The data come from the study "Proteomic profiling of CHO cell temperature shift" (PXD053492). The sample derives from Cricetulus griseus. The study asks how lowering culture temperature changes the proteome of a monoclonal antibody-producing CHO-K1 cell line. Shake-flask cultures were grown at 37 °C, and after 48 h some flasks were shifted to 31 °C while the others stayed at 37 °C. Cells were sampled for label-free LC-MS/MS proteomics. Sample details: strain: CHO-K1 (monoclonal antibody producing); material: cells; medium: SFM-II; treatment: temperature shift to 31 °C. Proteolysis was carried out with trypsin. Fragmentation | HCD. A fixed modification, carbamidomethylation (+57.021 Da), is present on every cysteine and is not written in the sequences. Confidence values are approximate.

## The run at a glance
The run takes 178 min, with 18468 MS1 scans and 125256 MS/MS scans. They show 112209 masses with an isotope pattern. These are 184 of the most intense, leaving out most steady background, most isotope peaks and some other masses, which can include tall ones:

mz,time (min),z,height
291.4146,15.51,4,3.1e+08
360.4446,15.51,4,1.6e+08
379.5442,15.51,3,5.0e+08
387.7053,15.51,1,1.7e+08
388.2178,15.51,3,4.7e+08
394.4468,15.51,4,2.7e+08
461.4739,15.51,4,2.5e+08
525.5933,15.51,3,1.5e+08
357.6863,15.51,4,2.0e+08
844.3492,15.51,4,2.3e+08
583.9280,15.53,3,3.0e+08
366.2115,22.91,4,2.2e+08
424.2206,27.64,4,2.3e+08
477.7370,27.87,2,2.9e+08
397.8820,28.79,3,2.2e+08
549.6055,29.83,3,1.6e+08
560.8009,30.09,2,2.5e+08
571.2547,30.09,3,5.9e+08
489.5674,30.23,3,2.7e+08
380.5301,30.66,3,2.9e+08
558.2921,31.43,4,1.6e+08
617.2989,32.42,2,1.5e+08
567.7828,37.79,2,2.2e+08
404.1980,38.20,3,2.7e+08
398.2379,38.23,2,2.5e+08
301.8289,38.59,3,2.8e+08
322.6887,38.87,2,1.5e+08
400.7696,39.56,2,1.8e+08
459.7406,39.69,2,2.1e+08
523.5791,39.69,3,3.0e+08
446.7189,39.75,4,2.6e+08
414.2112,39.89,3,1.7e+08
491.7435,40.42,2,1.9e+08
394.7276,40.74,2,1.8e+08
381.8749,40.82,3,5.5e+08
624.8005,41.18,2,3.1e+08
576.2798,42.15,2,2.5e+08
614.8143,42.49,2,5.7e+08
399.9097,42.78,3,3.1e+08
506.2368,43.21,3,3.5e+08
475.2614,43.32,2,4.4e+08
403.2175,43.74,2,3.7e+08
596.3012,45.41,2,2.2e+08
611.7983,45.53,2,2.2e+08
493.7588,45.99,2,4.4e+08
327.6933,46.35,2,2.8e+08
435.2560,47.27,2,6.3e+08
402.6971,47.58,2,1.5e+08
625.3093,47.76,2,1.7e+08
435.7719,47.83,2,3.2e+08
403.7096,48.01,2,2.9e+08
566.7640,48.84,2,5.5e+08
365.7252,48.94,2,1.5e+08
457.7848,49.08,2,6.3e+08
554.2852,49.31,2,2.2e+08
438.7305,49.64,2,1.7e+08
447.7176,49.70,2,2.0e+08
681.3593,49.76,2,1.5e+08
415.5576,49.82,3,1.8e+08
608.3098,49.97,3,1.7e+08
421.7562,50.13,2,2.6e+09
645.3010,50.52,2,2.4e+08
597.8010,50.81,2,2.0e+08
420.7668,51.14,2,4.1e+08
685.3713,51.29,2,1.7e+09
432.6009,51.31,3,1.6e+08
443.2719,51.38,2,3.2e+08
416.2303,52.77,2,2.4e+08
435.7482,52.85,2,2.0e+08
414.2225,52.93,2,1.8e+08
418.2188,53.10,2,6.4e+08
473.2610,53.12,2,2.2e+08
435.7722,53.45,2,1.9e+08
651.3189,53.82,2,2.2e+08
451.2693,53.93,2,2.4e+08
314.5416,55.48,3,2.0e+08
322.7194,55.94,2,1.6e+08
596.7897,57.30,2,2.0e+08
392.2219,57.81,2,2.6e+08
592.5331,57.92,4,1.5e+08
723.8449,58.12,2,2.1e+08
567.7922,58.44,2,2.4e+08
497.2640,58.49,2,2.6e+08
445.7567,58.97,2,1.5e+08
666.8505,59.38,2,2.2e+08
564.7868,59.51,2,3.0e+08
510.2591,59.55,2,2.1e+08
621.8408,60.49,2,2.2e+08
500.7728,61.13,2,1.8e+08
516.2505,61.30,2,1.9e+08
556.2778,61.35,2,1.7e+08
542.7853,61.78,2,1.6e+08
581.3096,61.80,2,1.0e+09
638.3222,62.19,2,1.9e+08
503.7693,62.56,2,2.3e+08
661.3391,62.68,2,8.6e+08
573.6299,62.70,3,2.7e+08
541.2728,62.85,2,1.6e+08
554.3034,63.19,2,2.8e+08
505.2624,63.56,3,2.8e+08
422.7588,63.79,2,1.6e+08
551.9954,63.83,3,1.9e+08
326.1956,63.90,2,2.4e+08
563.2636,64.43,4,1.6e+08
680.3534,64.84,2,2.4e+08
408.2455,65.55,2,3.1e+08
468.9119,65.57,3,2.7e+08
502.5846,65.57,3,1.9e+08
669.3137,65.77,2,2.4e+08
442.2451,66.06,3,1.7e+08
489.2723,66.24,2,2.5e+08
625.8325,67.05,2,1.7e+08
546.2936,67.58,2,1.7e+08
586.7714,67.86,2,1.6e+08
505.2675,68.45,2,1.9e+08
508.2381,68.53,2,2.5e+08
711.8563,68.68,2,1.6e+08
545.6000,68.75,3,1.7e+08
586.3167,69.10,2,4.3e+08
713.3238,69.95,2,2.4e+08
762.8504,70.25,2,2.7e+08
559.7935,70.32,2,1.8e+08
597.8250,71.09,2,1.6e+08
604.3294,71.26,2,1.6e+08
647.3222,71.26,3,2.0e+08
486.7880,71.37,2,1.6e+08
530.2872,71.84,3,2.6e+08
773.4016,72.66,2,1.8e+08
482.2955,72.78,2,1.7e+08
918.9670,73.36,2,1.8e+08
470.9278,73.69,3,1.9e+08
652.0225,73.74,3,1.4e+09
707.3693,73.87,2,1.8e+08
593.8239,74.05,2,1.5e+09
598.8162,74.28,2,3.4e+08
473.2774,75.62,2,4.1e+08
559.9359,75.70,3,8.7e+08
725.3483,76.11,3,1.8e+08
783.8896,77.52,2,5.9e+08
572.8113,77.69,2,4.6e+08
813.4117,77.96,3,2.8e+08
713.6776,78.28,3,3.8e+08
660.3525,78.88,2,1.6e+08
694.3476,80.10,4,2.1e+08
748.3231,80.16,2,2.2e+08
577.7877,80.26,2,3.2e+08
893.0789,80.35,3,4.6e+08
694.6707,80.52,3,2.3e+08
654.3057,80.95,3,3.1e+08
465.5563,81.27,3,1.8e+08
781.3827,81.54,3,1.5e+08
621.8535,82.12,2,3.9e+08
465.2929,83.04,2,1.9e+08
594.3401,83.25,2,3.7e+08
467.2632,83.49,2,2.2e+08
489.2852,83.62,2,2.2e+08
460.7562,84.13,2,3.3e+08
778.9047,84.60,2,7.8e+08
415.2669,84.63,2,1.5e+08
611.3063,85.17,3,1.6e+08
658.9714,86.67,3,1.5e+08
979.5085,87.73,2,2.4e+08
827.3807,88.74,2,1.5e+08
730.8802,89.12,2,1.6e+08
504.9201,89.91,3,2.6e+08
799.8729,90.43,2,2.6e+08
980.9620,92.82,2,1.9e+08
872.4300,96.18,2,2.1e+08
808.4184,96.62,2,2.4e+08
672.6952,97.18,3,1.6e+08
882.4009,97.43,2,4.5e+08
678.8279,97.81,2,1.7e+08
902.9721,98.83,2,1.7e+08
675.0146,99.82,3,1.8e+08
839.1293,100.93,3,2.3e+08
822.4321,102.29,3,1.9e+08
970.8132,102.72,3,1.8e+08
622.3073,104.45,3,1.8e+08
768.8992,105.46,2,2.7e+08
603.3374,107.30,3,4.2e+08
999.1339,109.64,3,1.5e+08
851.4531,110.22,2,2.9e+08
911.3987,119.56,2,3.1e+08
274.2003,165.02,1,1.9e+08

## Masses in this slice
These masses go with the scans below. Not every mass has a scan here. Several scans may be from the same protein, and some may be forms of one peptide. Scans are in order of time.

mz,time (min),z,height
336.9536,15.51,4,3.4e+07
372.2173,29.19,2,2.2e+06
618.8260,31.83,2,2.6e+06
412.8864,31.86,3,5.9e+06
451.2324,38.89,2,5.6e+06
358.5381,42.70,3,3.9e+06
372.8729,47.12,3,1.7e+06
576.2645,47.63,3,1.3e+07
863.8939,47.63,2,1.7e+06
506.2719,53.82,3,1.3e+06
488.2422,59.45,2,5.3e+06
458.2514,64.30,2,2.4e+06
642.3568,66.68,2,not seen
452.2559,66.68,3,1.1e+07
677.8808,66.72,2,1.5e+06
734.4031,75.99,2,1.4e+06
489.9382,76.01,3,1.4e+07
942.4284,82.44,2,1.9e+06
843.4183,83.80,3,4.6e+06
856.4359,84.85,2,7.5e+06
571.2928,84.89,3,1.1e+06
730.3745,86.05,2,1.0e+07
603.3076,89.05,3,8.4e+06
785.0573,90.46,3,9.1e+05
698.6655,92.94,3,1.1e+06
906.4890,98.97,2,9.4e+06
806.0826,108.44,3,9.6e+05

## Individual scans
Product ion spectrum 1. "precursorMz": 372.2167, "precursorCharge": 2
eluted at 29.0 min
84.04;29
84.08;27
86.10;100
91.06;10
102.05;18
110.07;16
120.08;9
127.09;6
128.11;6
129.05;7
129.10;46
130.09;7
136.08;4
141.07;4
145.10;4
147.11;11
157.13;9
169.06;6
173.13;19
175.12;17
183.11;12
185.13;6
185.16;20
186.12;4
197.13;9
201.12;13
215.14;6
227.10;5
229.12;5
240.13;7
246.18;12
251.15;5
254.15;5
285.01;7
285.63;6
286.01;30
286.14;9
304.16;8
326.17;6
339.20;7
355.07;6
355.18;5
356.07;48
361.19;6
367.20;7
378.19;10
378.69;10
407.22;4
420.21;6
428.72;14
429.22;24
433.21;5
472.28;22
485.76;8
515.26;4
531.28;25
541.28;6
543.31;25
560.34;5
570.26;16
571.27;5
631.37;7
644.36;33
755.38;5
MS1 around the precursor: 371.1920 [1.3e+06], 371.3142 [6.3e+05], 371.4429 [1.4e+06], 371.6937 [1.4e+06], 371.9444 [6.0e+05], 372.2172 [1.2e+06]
Candidates: {"VTAPEVK": "98%"}
Fragment matches:
y1 147.11
y2 246.18
y4 472.28
y5 543.31
y6 644.36
b2 201.12
y1-H2O 129.10
y1-NH3 130.09
b2-H2O 183.11
b3-H2O 254.15
a2 173.13
Imm-E-H2O 84.04
Imm-K-NH3 84.08
Imm-E 102.05

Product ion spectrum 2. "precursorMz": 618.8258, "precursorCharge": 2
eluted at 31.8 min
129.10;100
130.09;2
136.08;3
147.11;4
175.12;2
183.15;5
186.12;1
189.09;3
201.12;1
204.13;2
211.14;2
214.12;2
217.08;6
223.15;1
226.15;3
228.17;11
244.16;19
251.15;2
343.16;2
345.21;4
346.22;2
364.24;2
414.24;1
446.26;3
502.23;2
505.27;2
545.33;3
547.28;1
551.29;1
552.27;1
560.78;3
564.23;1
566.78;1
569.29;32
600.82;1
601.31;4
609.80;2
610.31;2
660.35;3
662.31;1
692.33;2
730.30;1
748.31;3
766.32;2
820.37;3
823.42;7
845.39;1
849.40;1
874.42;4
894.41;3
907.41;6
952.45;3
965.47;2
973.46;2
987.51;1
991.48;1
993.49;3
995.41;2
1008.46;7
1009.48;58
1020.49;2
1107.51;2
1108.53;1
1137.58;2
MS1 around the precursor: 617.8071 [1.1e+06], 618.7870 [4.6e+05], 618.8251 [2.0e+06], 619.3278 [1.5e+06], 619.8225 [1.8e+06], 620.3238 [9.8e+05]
Candidates: {"VKGEYDVTTPK": "99%"}
Fragment matches:
y1 147.11
y2 244.16
y3 345.21
y4 446.26
y5 545.33
y6 660.35
y7 823.42
y8 952.45
y9 1009.48
y10 1137.58
y10++ 569.29
b2 228.17
b4 414.24
b6 692.33
b9 993.49
y1-H2O 129.10
y1-NH3 130.09
y2-H2O 226.15
y9-H2O 991.48
y10-NH3++ 560.78
b2-NH3 211.14
b8-H2O 874.42
parent-NH3++ 610.31
int(KG) 186.12
int(VT) 201.12
Imm-Y 136.08

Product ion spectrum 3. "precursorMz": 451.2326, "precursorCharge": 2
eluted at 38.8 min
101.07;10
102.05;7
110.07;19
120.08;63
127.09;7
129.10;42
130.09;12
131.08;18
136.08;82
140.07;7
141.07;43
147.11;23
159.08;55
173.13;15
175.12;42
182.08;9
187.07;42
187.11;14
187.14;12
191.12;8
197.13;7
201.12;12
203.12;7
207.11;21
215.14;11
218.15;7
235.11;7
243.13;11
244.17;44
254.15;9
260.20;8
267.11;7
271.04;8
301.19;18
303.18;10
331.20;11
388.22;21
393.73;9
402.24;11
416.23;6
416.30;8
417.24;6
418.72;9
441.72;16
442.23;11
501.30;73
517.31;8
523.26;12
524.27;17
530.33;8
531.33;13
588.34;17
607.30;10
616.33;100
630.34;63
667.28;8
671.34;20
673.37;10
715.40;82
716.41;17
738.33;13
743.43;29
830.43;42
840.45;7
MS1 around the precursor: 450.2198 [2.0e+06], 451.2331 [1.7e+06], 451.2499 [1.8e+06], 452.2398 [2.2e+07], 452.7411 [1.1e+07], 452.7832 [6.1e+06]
Candidates: {"ADVDISGPK": "99%"}
Fragment matches:
y1 147.11
y2 244.17
y3 301.19
y4 388.22
y5 501.30
y6 616.33
y7 715.40
y8 830.43
b2 187.07
y1-H2O 129.10
y1-NH3 130.09
a2 159.08
parent-H2O++ 442.23

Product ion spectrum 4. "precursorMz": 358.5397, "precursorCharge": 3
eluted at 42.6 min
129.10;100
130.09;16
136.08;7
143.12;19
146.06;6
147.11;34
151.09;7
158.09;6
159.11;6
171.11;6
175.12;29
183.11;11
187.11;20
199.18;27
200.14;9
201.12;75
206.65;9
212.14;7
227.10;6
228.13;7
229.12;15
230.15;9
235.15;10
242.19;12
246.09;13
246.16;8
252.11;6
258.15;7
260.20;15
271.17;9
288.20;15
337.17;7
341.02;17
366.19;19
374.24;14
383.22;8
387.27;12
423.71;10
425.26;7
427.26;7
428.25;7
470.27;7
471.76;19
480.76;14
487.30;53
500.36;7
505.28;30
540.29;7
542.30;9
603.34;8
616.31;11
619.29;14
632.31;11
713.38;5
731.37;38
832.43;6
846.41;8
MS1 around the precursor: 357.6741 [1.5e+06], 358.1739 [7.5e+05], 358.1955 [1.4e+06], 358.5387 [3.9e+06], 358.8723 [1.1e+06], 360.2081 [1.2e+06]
Candidates: {"LKTPEMNIK": "99%"}
Fragment matches:
y1 147.11
y2 260.20
y3 374.24
y4 505.28
y6 731.37
y6++ 366.19
y7 832.43
y8++ 480.76
b2 242.19
y1-H2O 129.10
y1-NH3 130.09
y5-H2O 616.31
y6-H2O 713.38
y8-H2O++ 471.76

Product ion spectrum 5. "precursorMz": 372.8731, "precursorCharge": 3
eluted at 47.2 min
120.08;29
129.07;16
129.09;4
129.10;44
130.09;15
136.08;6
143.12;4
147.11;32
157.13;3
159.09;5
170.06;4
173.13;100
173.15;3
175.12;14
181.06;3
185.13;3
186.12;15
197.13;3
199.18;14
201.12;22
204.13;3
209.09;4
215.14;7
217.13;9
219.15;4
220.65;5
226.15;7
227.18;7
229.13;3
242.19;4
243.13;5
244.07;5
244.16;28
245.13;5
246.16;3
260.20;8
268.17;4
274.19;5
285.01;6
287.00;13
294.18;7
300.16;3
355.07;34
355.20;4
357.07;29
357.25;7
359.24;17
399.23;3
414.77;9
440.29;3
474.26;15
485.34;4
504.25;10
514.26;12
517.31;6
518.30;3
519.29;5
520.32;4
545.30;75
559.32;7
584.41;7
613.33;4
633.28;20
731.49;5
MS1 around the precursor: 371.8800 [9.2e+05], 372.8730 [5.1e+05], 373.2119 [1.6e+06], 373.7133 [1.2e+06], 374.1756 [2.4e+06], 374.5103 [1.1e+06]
Candidates: {"GKGGVDVM[+15.9949]LPK": "99%"}
Fragment matches:
y1 147.11
y2 244.16
y3 357.25
b2 186.12
b4 300.16
b5 399.23
b6 514.26
b7 613.33
y1-H2O 129.10
y1-NH3 130.09
y2-H2O 226.15
y4-CH4SO 440.29

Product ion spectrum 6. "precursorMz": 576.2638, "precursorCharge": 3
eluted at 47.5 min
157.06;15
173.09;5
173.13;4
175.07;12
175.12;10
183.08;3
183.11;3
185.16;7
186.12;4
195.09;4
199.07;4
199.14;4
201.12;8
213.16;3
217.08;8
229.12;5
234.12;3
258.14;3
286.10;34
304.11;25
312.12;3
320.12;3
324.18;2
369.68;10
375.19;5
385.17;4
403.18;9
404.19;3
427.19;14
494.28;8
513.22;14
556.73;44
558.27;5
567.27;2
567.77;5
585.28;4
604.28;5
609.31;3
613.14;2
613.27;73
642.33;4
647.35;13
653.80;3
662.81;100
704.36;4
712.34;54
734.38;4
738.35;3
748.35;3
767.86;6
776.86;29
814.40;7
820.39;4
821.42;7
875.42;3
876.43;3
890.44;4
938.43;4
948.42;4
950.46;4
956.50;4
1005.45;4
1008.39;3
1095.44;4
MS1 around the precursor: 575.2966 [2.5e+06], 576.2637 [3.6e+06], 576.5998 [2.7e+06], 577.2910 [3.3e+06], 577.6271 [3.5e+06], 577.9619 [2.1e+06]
Candidates: {"SSEVVLSGDDEDYRR": "99%"}
Fragment matches:
y1 175.12
y3 494.28
y4 609.31
y5 738.35
y5++ 369.68
y6++ 427.19
y8++ 513.22
y9++ 556.73
y10++ 613.27
y11++ 662.81
y12++ 712.34
y13++ 776.86
y14++ 820.39
b2 175.07
b3 304.11
b4 403.18
y9-NH3 1095.44
y11-H2O++ 653.80
y13-H2O++ 767.86
b2-H2O 157.06
b3-H2O 286.10
b4-H2O 385.17
a4 375.19
int(LS-CO) 173.13
int(LS-H2O) 183.11
int(VL-CO) 185.16
int(SE-H2O) 199.07
int(VV) 199.14
int(LS) 201.12
int(VL) 213.16
int(SE) 217.08
int(EV) 229.12
int(LSG) 258.14

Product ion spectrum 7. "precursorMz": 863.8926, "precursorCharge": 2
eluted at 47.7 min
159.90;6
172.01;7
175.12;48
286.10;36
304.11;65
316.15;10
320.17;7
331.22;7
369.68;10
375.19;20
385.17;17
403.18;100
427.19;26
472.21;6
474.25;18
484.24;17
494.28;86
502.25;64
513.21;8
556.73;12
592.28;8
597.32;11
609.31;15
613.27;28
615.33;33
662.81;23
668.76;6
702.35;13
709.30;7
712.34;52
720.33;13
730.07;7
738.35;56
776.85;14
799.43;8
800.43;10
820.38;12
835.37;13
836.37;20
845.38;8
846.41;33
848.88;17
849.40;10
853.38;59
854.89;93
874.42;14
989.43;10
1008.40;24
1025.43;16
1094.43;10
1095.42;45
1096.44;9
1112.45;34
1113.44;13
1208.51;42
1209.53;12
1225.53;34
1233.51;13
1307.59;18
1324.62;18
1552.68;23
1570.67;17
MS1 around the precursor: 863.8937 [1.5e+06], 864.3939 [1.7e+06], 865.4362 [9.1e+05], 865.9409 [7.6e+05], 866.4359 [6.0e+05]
The same neutral mass as scan 6, in a different charge state and at about the same time. The peaks in common include that scan's y4, y5, y8++, y9++, y10++, y11++, y12++ and y14++.
Candidates: {"SSEVVLSGDDEDYRR": "99%"}
Fragment matches:
y1 175.12
y2 331.22
y3 494.28
y4 609.31
y5 738.35
y6 853.38
y8 1025.43
y8++ 513.21
y9 1112.45
y9++ 556.73
y10 1225.53
y10++ 613.27
y11 1324.62
y11++ 662.81
y12++ 712.34
y14++ 820.38
b3 304.11
b4 403.18
b5 502.25
b6 615.33
b9 874.42
b10 989.43
b12 1233.51
b14 1552.68
b14++ 776.85
y4-NH3 592.28
y5-H2O 720.33
y6-H2O 835.37
y6-NH3 836.37
y8-NH3 1008.40
y9-H2O 1094.43
y9-NH3 1095.42
y10-NH3 1208.51
y11-NH3 1307.59
b3-H2O 286.10
b4-H2O 385.17
b5-H2O 484.24
b6-H2O 597.32
a4 375.19
a9 846.41
parent-H2O++ 854.89

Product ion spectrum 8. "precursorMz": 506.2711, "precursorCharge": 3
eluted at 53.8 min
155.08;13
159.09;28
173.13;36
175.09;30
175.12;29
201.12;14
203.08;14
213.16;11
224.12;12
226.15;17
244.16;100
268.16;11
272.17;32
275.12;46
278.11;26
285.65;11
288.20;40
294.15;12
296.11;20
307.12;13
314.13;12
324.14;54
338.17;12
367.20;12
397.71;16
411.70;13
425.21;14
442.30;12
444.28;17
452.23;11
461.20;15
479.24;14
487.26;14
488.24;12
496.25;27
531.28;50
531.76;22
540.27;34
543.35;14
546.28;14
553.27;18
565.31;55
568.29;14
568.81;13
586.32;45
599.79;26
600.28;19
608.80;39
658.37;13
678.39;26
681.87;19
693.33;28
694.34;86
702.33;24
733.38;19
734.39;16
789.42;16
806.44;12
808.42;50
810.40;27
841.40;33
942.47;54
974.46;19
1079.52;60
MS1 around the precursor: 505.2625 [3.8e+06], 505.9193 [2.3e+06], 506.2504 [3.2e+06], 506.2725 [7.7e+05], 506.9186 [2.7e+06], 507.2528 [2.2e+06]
Candidates: {"GPNIKGEYDVTVPK": "90%"}
Fragment matches:
y2 244.16
y4 444.28
y5 543.35
y5++ 272.17
y6 658.37
y10++ 568.29
y12++ 681.87
y13+++ 487.26
b2 155.08
b9 974.46
y2-H2O 226.15
b8-H2O 841.40
Probable co-eluting peptide: HSSLAGCQIINYR, 3+, precursor 506.92. Ions: y1 175.12, b4 425.21, y3 452.23, b5 496.25, b6 553.27, y4 565.31, y5 678.39, y6 806.44

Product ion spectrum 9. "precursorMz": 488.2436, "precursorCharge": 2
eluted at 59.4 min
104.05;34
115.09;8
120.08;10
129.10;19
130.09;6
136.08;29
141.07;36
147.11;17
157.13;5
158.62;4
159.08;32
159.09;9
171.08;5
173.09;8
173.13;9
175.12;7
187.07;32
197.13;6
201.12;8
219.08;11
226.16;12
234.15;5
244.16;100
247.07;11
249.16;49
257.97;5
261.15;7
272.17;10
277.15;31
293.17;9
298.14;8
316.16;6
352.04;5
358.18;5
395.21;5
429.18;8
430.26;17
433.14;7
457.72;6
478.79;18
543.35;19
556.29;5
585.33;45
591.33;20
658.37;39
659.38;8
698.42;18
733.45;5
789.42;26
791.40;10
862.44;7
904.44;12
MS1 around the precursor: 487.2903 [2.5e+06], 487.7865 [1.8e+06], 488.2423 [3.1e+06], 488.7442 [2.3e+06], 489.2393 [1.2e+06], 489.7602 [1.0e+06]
Candidates: {"ADMDISVPK": "99%"}
Fragment matches:
y1 147.11
y2 244.16
y4 430.26
y5 543.35
y6 658.37
y7 789.42
y8 904.44
b2 187.07
b4 433.14
y1-H2O 129.10
y1-NH3 130.09
y2-H2O 226.16
a2 159.08
int(IS-CO) 173.13
int(VP) 197.13
int(IS) 201.12
int(DM-CO) 219.08
int(DM) 247.07
Imm-M 104.05

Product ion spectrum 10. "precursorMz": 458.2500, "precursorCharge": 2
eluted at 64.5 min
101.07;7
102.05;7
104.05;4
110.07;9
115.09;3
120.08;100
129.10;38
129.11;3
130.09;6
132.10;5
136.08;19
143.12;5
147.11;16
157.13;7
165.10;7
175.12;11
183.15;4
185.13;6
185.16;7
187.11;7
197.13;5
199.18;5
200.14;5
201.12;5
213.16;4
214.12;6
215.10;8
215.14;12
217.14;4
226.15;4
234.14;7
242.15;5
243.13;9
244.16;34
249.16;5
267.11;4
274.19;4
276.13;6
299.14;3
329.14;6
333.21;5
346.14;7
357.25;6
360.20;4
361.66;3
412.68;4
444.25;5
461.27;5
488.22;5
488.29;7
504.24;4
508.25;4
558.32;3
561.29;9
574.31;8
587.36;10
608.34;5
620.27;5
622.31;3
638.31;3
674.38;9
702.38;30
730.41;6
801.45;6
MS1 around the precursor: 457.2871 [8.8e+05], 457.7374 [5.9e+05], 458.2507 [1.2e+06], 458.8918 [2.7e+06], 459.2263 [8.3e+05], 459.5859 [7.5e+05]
Compared with scan 5, the neutral mass is about 201.11 Da lighter. The peaks in common include scan 5's y1, y2 and y3.
Candidates: {"GGVDVMLPK": "99%"}
Fragment matches:
y1 147.11
y2 244.16
y3 357.25
y4 488.29
y5 587.36
y6 702.38
y7 801.45
b3 214.12
b4 329.14
y1-H2O 129.10
y1-NH3 130.09
y2-H2O 226.15
int(DVM) 346.14
Imm-M 104.05

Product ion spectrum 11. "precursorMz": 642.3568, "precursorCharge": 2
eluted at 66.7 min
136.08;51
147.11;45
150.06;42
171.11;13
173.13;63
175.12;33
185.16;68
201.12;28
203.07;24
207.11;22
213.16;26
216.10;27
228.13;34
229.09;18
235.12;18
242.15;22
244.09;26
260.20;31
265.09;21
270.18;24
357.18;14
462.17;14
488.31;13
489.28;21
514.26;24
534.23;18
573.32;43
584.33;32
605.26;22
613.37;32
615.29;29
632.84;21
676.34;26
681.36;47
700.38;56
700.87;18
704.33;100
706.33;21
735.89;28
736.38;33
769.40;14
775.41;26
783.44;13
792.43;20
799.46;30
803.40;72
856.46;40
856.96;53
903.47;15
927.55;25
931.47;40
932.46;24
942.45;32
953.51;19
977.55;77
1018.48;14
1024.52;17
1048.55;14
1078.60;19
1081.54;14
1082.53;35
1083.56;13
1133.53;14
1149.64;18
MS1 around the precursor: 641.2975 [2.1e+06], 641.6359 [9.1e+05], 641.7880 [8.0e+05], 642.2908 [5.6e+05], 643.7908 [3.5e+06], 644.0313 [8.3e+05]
Candidates: {"GGEIKVPDVELK": "90%"}
Fragment matches:
y1 147.11
y2 260.20
y4 488.31
y6 700.38
y7 799.46
y8 927.55
b3 244.09
b4 357.18
b6 584.33
b10 1024.52
a3 216.10

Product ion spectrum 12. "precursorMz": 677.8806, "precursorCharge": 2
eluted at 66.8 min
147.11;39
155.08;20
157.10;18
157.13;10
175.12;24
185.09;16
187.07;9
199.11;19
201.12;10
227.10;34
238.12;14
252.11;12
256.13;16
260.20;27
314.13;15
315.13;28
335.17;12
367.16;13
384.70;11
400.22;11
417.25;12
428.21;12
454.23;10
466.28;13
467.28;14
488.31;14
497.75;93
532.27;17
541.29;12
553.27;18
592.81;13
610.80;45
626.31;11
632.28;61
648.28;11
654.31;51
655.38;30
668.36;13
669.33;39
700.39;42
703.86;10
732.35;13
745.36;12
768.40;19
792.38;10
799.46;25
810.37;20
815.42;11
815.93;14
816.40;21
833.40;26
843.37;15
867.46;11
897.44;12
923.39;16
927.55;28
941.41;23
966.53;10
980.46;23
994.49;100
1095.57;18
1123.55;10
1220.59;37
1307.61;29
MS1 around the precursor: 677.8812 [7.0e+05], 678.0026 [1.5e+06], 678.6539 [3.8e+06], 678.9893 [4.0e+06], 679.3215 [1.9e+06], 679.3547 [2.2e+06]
Relative to scan 11, this peptide measures about 71.05 Da heavier. Shared peaks include that scan's y1, y2, y4, y6, y7 and y8. Moved by the same mass: scan 11's b6 to 655.38 (b7 here), b10 to 1095.57 (b11 here).
Candidates: {"AGGEIKVPDVELK": "99%"}
Fragment matches:
y1 147.11
y2 260.20
y4 488.31
y6 700.39
y7 799.46
y8 927.55
b4 315.13
b5 428.21
b7 655.38
b9 867.46
b10 966.53
b11 1095.57
a5 400.22
Probable co-eluting peptide: GPTEQLVSPEPEVHDIER, 3+, precursor 678.00. Ions: b2 155.08, y1 175.12, b3 256.13, y3 417.25, y4 532.27, b6 626.31, y5 669.33, y6 768.40, y7 897.44, y8 994.49, y10 1220.59, y11 1307.61

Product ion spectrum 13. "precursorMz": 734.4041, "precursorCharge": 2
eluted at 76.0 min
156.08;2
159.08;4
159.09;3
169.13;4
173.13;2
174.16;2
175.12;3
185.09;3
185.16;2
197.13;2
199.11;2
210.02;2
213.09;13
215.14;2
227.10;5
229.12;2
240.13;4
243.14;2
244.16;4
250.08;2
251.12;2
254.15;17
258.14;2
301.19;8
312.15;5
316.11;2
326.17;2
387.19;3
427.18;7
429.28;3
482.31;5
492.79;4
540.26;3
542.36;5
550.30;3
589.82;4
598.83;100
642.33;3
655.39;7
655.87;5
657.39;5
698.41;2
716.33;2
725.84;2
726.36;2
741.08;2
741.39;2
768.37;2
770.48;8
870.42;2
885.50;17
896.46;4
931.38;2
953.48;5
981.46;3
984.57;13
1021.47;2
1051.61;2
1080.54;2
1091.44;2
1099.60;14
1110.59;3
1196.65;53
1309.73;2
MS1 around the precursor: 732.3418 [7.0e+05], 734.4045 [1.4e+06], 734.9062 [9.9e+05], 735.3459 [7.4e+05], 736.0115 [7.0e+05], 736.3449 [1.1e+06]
Candidates: {"ASLPDVDLDLKGPK": "99%"}
Fragment matches:
y2 244.16
y3 301.19
y4 429.28
y5 542.36
y6 657.39
y7 770.48
y8 885.50
y9 984.57
y9++ 492.79
y10 1099.60
y10++ 550.30
y11 1196.65
y11++ 598.83
y12 1309.73
b2 159.08
y11-H2O++ 589.82
b3-H2O 254.15
int(PD-CO) 185.09
int(PD) 213.09
int(DL) 229.12
int(PDV) 312.15
int(LPD) 326.17
int(PDVD) 427.18
int(PDVDL) 540.26

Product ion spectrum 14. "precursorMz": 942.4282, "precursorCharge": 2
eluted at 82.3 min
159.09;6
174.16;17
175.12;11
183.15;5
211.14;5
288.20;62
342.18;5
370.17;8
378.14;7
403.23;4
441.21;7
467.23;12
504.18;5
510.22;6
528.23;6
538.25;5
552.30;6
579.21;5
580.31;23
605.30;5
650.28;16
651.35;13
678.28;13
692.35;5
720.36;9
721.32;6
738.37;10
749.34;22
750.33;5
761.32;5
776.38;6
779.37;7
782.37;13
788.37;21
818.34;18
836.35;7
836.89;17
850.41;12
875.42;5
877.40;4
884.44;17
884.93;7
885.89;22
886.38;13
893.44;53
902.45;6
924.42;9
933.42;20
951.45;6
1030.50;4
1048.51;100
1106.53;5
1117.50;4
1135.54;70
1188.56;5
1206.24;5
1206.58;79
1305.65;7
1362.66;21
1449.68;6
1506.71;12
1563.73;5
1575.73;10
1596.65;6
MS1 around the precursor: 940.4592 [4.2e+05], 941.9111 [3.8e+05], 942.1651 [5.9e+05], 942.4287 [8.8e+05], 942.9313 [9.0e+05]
Candidates: {"LPS[+79.9663]GSGVASPTTGSAMDIR": "98%"}
Fragment matches:
y1 175.12
y2 288.20
y3 403.23
y5 605.30
y6 692.35
y8 850.41
y9 951.45
y10 1048.51
y11 1135.54
y12 1206.58
y13 1305.65
y14 1362.66
y15 1449.68
y16 1506.71
y18++ 885.89
b2 211.14
b3 378.14
b6 579.21
b7 678.28
b9 836.35
b10 933.42
b17 1596.65
y9-H2O++ 467.23
y10-H2O 1030.50
y12-H2O 1188.56
y17-H3PO4 1575.73
y17-H3PO4++ 788.37
y18-H3PO4++ 836.89
b5-H2O 504.18
b7-H3PO4 580.31
b8-H3PO4 651.35
b9-H3PO4 738.37
b9-H2O 818.34
b12-H2O 1117.50
a2 183.15
a7 650.28
parent-H3PO4++ 893.44

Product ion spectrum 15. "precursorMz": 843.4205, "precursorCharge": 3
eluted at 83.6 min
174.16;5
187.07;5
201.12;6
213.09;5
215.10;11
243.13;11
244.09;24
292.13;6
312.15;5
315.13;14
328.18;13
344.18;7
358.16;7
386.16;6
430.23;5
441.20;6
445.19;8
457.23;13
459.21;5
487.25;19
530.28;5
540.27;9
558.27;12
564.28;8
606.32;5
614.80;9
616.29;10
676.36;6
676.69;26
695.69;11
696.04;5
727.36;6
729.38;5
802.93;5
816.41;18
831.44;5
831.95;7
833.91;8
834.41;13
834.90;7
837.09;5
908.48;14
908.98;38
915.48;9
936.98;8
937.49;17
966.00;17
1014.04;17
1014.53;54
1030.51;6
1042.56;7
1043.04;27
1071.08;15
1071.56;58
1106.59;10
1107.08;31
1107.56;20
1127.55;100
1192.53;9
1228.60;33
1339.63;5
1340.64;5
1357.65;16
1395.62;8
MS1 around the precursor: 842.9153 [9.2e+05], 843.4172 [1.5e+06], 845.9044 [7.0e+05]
Candidates: {"ADVDISGPKVEVSTPEVSVEGPEGK via the M+3 peak": "85%"}
Fragment matches:
y4 430.23
y5 487.25
y6 616.29
y10 1030.51
y11 1127.55
y11++ 564.28
y12 1228.60
y12++ 614.80
b2 187.07
int(VDI) 328.18

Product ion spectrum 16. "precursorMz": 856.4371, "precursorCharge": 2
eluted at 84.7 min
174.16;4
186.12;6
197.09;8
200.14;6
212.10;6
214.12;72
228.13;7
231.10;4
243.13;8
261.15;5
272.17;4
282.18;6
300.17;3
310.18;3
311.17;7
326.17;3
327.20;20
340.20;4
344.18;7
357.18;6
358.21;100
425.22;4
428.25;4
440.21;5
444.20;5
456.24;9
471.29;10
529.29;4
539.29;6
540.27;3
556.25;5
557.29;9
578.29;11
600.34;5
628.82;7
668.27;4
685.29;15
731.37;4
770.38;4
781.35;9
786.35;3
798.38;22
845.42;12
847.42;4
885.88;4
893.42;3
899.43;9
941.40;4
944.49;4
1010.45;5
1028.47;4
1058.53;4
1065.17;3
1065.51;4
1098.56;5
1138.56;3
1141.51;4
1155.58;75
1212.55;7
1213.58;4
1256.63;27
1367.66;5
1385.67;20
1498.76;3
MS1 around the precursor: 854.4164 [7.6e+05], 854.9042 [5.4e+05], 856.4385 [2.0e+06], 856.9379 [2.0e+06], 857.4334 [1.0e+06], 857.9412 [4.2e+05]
Candidates: {"VNIETPNVNMEIPGGK": "99%"}
Fragment matches:
y3 261.15
y4 358.21
y5 471.29
y6 600.34
y7 731.37
y8 845.42
y9 944.49
y10 1058.53
y11 1155.58
y11++ 578.29
y12 1256.63
y12++ 628.82
y13 1385.67
y14 1498.76
b2 214.12
b3 327.20
b4 456.24
b5 557.29
y4-H2O 340.20
y11-NH3 1138.56
y13-H2O 1367.66
y15-NH3++ 798.38
b2-NH3 197.09
b3-NH3 310.18
b5-H2O 539.29
b5-NH3 540.27
a2 186.12
a4 428.25
a5 529.29
parent-H2O++ 847.42
int(NI-CO) 200.14
int(PN) 212.10
int(NI) 228.13
int(ET) 231.10
int(IE) 243.13
int(PNV) 311.17
int(IET-H2O) 326.17
int(IET) 344.18
int(NIE) 357.18
int(PNVNM) 556.25
int(PNVNME) 685.29

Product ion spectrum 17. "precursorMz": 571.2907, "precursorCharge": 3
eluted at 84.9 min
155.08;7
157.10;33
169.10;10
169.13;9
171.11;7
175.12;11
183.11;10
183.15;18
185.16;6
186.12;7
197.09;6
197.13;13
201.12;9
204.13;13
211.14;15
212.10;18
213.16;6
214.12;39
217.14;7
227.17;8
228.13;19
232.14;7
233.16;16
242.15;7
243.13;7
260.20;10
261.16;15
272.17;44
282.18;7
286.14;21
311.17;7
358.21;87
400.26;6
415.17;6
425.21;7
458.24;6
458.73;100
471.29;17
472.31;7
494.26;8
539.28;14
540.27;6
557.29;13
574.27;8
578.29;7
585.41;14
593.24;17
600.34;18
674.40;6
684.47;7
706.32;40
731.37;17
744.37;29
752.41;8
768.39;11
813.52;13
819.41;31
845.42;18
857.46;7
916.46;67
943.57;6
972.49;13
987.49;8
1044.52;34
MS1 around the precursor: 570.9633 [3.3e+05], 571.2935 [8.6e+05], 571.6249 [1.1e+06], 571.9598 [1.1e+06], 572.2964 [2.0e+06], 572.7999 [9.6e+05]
The same neutral mass as scan 16, at another charge and at about the same time. Recurring here: that scan's b5, y3, y4, y5, y6, y7, y8 and y11++.
Candidates: {"VNIETPNVNMEIPGGK": "99%"}
Fragment matches:
y2 204.13
y3 261.16
y4 358.21
y5 471.29
y6 600.34
y7 731.37
y8 845.42
y11++ 578.29
b2 214.12
b5 557.29
b7 768.39
b2-NH3 197.09
b5-H2O 539.28
b5-NH3 540.27
a2 186.12
int(PGG) 212.10
int(PNV) 311.17
int(PNVN) 425.21

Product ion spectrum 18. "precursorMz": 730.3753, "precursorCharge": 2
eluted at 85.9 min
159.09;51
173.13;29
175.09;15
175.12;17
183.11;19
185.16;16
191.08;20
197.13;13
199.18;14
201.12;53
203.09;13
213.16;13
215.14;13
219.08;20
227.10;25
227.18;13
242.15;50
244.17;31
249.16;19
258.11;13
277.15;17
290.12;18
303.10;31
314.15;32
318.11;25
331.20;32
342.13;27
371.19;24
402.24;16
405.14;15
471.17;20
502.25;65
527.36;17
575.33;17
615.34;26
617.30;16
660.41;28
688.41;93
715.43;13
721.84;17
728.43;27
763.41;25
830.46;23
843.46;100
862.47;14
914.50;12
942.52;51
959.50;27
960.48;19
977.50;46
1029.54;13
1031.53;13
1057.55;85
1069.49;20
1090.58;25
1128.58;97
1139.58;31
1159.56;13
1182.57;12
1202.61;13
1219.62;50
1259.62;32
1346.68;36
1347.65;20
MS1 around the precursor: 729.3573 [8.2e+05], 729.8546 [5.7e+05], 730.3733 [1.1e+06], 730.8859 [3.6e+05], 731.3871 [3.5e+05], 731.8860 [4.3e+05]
Candidates: {"ISMADVDLNVASPK": "99%"}
Fragment matches:
y2 244.17
y3 331.20
y4 402.24
y6 615.34
y7 728.43
y8 843.46
y9 942.52
y10 1057.55
y11 1128.58
y12 1259.62
y13 1346.68
b2 201.12
b6 617.30
b2-H2O 183.11
b3-H2O 314.15
a2 173.13
int(SMA) 290.12
int(MAD) 318.11
int(SMAD) 405.14

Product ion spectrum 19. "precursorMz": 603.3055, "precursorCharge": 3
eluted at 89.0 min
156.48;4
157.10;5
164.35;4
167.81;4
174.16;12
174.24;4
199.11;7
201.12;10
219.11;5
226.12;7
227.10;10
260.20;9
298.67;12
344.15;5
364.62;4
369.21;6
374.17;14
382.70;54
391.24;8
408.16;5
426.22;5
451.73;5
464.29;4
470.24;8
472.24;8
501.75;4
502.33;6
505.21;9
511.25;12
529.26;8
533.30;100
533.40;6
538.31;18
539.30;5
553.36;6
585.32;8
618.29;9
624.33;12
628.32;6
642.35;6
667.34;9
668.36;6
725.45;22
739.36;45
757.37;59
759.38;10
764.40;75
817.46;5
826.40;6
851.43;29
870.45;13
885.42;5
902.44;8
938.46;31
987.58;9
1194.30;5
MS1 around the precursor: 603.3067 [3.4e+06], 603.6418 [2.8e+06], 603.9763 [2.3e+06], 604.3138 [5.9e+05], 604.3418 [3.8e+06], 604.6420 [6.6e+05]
Candidates: {"EGVKDIDISSPEFMIK": "99%"}
Fragment matches:
y2 260.20
y3 391.24
y4 538.31
y5 667.34
y6 764.40
y6++ 382.70
y7 851.43
y7++ 426.22
y8 938.46
b5 529.26
b6 642.35
b7 757.37
b8 870.45
b4-NH3++ 199.11
b5-H2O 511.25
b6-H2O 624.33
b7-H2O 739.36
b9-H2O++ 470.24
int(GV) 157.10
int(IS) 201.12
int(PE) 227.10
int(PEF) 374.17
int(KDID) 472.24
int(PEFM) 505.21
int(PEFMI) 618.29

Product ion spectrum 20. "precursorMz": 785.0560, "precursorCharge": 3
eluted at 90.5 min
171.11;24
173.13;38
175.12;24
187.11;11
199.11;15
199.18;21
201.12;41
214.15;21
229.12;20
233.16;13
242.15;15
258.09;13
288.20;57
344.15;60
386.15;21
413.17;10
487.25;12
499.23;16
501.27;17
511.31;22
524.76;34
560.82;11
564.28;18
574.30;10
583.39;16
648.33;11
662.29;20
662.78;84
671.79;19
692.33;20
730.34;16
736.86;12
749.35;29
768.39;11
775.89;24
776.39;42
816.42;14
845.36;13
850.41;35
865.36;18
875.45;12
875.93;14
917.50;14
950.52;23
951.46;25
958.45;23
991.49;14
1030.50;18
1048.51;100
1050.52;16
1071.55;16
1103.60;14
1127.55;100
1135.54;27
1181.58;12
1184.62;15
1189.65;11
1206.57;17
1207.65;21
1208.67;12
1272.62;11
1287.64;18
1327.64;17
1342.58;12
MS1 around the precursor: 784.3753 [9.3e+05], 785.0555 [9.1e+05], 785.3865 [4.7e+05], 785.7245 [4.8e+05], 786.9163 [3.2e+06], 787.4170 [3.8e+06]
Compared with scan 14, this peptide measures about 469.30 Da heavier. The peaks in common include scan 14's y1, y2, y8, y9, y11 and y12. Shifted by that mass: scan 14's b6 to 1048.51 (b10 here).
Candidates: {"TVIRLPS[+79.9663]GSGVASPTTGSAMDIR": "70%", "TVIRLPSGS[+79.9663]GVASPTTGSAMDIR": "30%"}
Localization is not certain.
Fragment matches for the first candidate:
y1 175.12
y2 288.20
y6 692.33
y7 749.35
y8 850.41
y9 951.46
y11 1135.54
y12 1206.57
b2 201.12
b5 583.39
b9 991.49
b10 1048.51
b10++ 524.76
b11++ 574.30
b9-H2O++ 487.25
b10-H2O 1030.50
b12-H3PO4++ 560.82
b13-H2O 1287.64
a2 173.13

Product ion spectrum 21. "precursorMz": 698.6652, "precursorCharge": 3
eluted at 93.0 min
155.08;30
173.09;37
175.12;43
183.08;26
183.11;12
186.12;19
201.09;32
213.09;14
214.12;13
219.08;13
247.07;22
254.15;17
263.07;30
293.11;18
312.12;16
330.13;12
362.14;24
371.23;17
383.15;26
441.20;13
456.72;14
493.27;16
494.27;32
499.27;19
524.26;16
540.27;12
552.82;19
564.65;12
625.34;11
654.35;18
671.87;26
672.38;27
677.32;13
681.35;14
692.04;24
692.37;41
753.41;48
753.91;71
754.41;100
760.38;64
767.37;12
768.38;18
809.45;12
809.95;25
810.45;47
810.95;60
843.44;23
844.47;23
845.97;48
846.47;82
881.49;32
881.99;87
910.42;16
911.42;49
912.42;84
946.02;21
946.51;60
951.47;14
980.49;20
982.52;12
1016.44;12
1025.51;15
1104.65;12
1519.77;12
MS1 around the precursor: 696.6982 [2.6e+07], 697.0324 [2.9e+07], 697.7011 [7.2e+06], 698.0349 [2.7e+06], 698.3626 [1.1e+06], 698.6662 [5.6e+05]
Candidates: {"M[+15.9949]DVNVPDVEVHGPEWNLK": "90%"}
Fragment matches:
y7 843.44
y8 980.49
y11++ 654.35
y13 1519.77
y13++ 760.38
b2 263.07
b3 362.14

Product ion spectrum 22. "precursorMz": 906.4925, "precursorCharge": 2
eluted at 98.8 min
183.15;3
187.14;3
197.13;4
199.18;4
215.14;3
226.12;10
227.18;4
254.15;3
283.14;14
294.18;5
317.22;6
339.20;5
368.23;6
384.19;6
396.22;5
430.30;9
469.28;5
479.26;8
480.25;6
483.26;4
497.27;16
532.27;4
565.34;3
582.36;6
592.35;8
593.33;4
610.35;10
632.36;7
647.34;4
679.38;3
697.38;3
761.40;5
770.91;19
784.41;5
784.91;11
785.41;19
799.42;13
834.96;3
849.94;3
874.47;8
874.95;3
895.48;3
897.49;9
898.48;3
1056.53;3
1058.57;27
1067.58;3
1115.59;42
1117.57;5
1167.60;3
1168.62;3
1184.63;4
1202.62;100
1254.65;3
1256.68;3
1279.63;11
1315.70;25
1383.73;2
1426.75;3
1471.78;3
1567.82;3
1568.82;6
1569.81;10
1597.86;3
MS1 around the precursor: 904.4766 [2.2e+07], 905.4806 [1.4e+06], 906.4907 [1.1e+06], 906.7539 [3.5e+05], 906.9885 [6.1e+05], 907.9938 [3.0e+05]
Candidates: {"LTGPQISGPSLESDLGLK": "99%"}
Fragment matches:
y3 317.22
y4 430.30
y6 632.36
y7 761.40
y10 1058.57
y11 1115.59
y12 1202.62
y13 1315.70
y15++ 770.91
y16 1597.86
y16++ 799.42
y17++ 849.94
b2 215.14
b5 497.27
b6 610.35
b7 697.38
y14-NH3 1426.75
b2-H2O 197.13
b3-H2O 254.15
b5-H2O 479.26
b5-NH3 480.25
b6-H2O 592.35
b6-NH3 593.33
b7-H2O 679.38
a2 187.14
a5 469.28
a6 582.36
parent-H2O++ 897.49
int(PQ) 226.12
int(GPQ) 283.14
int(PQI) 339.20
int(TGPQ) 384.19
int(GPQI) 396.22
int(PQISG) 483.26

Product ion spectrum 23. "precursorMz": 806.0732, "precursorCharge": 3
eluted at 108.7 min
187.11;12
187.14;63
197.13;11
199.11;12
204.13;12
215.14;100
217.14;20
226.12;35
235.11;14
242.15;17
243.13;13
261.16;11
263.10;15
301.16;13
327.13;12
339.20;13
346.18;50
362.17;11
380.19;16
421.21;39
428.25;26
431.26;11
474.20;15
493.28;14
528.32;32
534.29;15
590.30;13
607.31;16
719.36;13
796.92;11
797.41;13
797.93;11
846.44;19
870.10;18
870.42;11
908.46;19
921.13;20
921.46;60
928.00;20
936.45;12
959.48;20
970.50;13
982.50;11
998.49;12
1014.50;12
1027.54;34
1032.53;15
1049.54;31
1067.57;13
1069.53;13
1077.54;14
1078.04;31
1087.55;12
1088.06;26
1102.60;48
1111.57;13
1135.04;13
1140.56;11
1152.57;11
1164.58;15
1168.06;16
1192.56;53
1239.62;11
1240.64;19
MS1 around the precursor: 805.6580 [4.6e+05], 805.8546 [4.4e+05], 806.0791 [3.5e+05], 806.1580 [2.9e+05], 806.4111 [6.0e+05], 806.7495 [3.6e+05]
Candidates: {"IEGSITGPSVEVGTPDVDIPGLGGK with a sodium ion in place of a proton (+21.982 Da) (unlocalised)": "40%"}
Fragment matches:
y2 204.13
y3 261.16
y5 431.26
y6 528.32
y9++ 428.25
y10 970.50
y11 1067.57
y11++ 534.29
y19++ 908.46
y23++ 1087.55
b2 243.13
y2-NH3 187.11
a2 215.14
y23++ isotope 1088.06

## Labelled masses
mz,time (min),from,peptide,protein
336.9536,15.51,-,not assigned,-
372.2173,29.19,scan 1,VTAPEVK,Ahnak
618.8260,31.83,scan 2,VKGEYDVTTPK,Ahnak
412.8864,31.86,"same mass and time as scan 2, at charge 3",VKGEYDVTTPK,Ahnak
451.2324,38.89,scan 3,ADVDISGPK,Ahnak
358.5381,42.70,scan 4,LKTPEMNIK,Ahnak
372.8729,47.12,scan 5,GKGGVDVM[+15.9949]LPK,Ahnak
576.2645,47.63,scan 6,SSEVVLSGDDEDYRR,Ahnak
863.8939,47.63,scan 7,SSEVVLSGDDEDYRR,Ahnak
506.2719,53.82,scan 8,GPNIKGEYDVTVPK,Ahnak
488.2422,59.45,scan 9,ADMDISVPK,Ahnak
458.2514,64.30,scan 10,GGVDVMLPK,Ahnak
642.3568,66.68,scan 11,GGEIKVPDVELK,Ahnak
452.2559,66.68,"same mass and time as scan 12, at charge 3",AGGEIKVPDVELK,Ahnak
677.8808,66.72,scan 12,AGGEIKVPDVELK,Ahnak
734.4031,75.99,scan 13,ASLPDVDLDLKGPK,Ahnak
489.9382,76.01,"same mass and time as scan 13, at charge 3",ASLPDVDLDLKGPK,Ahnak
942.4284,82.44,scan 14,LPS[+79.9663]GSGVASPTTGSAMDIR,Ahnak
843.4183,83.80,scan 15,ADVDISGPKVEVSTPEVSVEGPEGK via the M+3 peak,Ahnak
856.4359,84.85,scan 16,VNIETPNVNMEIPGGK,Ahnak
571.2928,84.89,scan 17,VNIETPNVNMEIPGGK,Ahnak
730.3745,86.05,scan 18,ISMADVDLNVASPK,Ahnak
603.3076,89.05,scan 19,EGVKDIDISSPEFMIK,Ahnak
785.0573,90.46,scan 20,TVIRLPS[+79.9663]GSGVASPTTGSAMDIR (site uncertain),Ahnak
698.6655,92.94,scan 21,M[+15.9949]DVNVPDVEVHGPEWNLK,Ahnak
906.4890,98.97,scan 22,LTGPQISGPSLESDLGLK,Ahnak
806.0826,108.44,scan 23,"IEGSITGPSVEVGTPDVDIPGLGGK plus a sodium ion in place of a proton (+21.982 Da), site not determined (only a guess)","Ahnak, if the peptide is right"

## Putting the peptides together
- Scans 1, 2, 3, 4, 5, 6, 7, 8, 9, 10, 11, 12, 13, 14, 15, 16, 17, 18, 19, 20, 21 and 22: 20 peptides of Neuroblast differentiation-associated protein AHNAK isoform X20 (Ahnak, A0A9J7GVT0). These scans cover residues 110-124, 169-184, 205-227, 372-389, 522-528, 571-595, 612-629, 666-681, 713-723, 776-800, 843-855, 934-942, 957-970, 1025-1033 and 1067-1080 of its 5551 residues. Scan 23 may belong here too.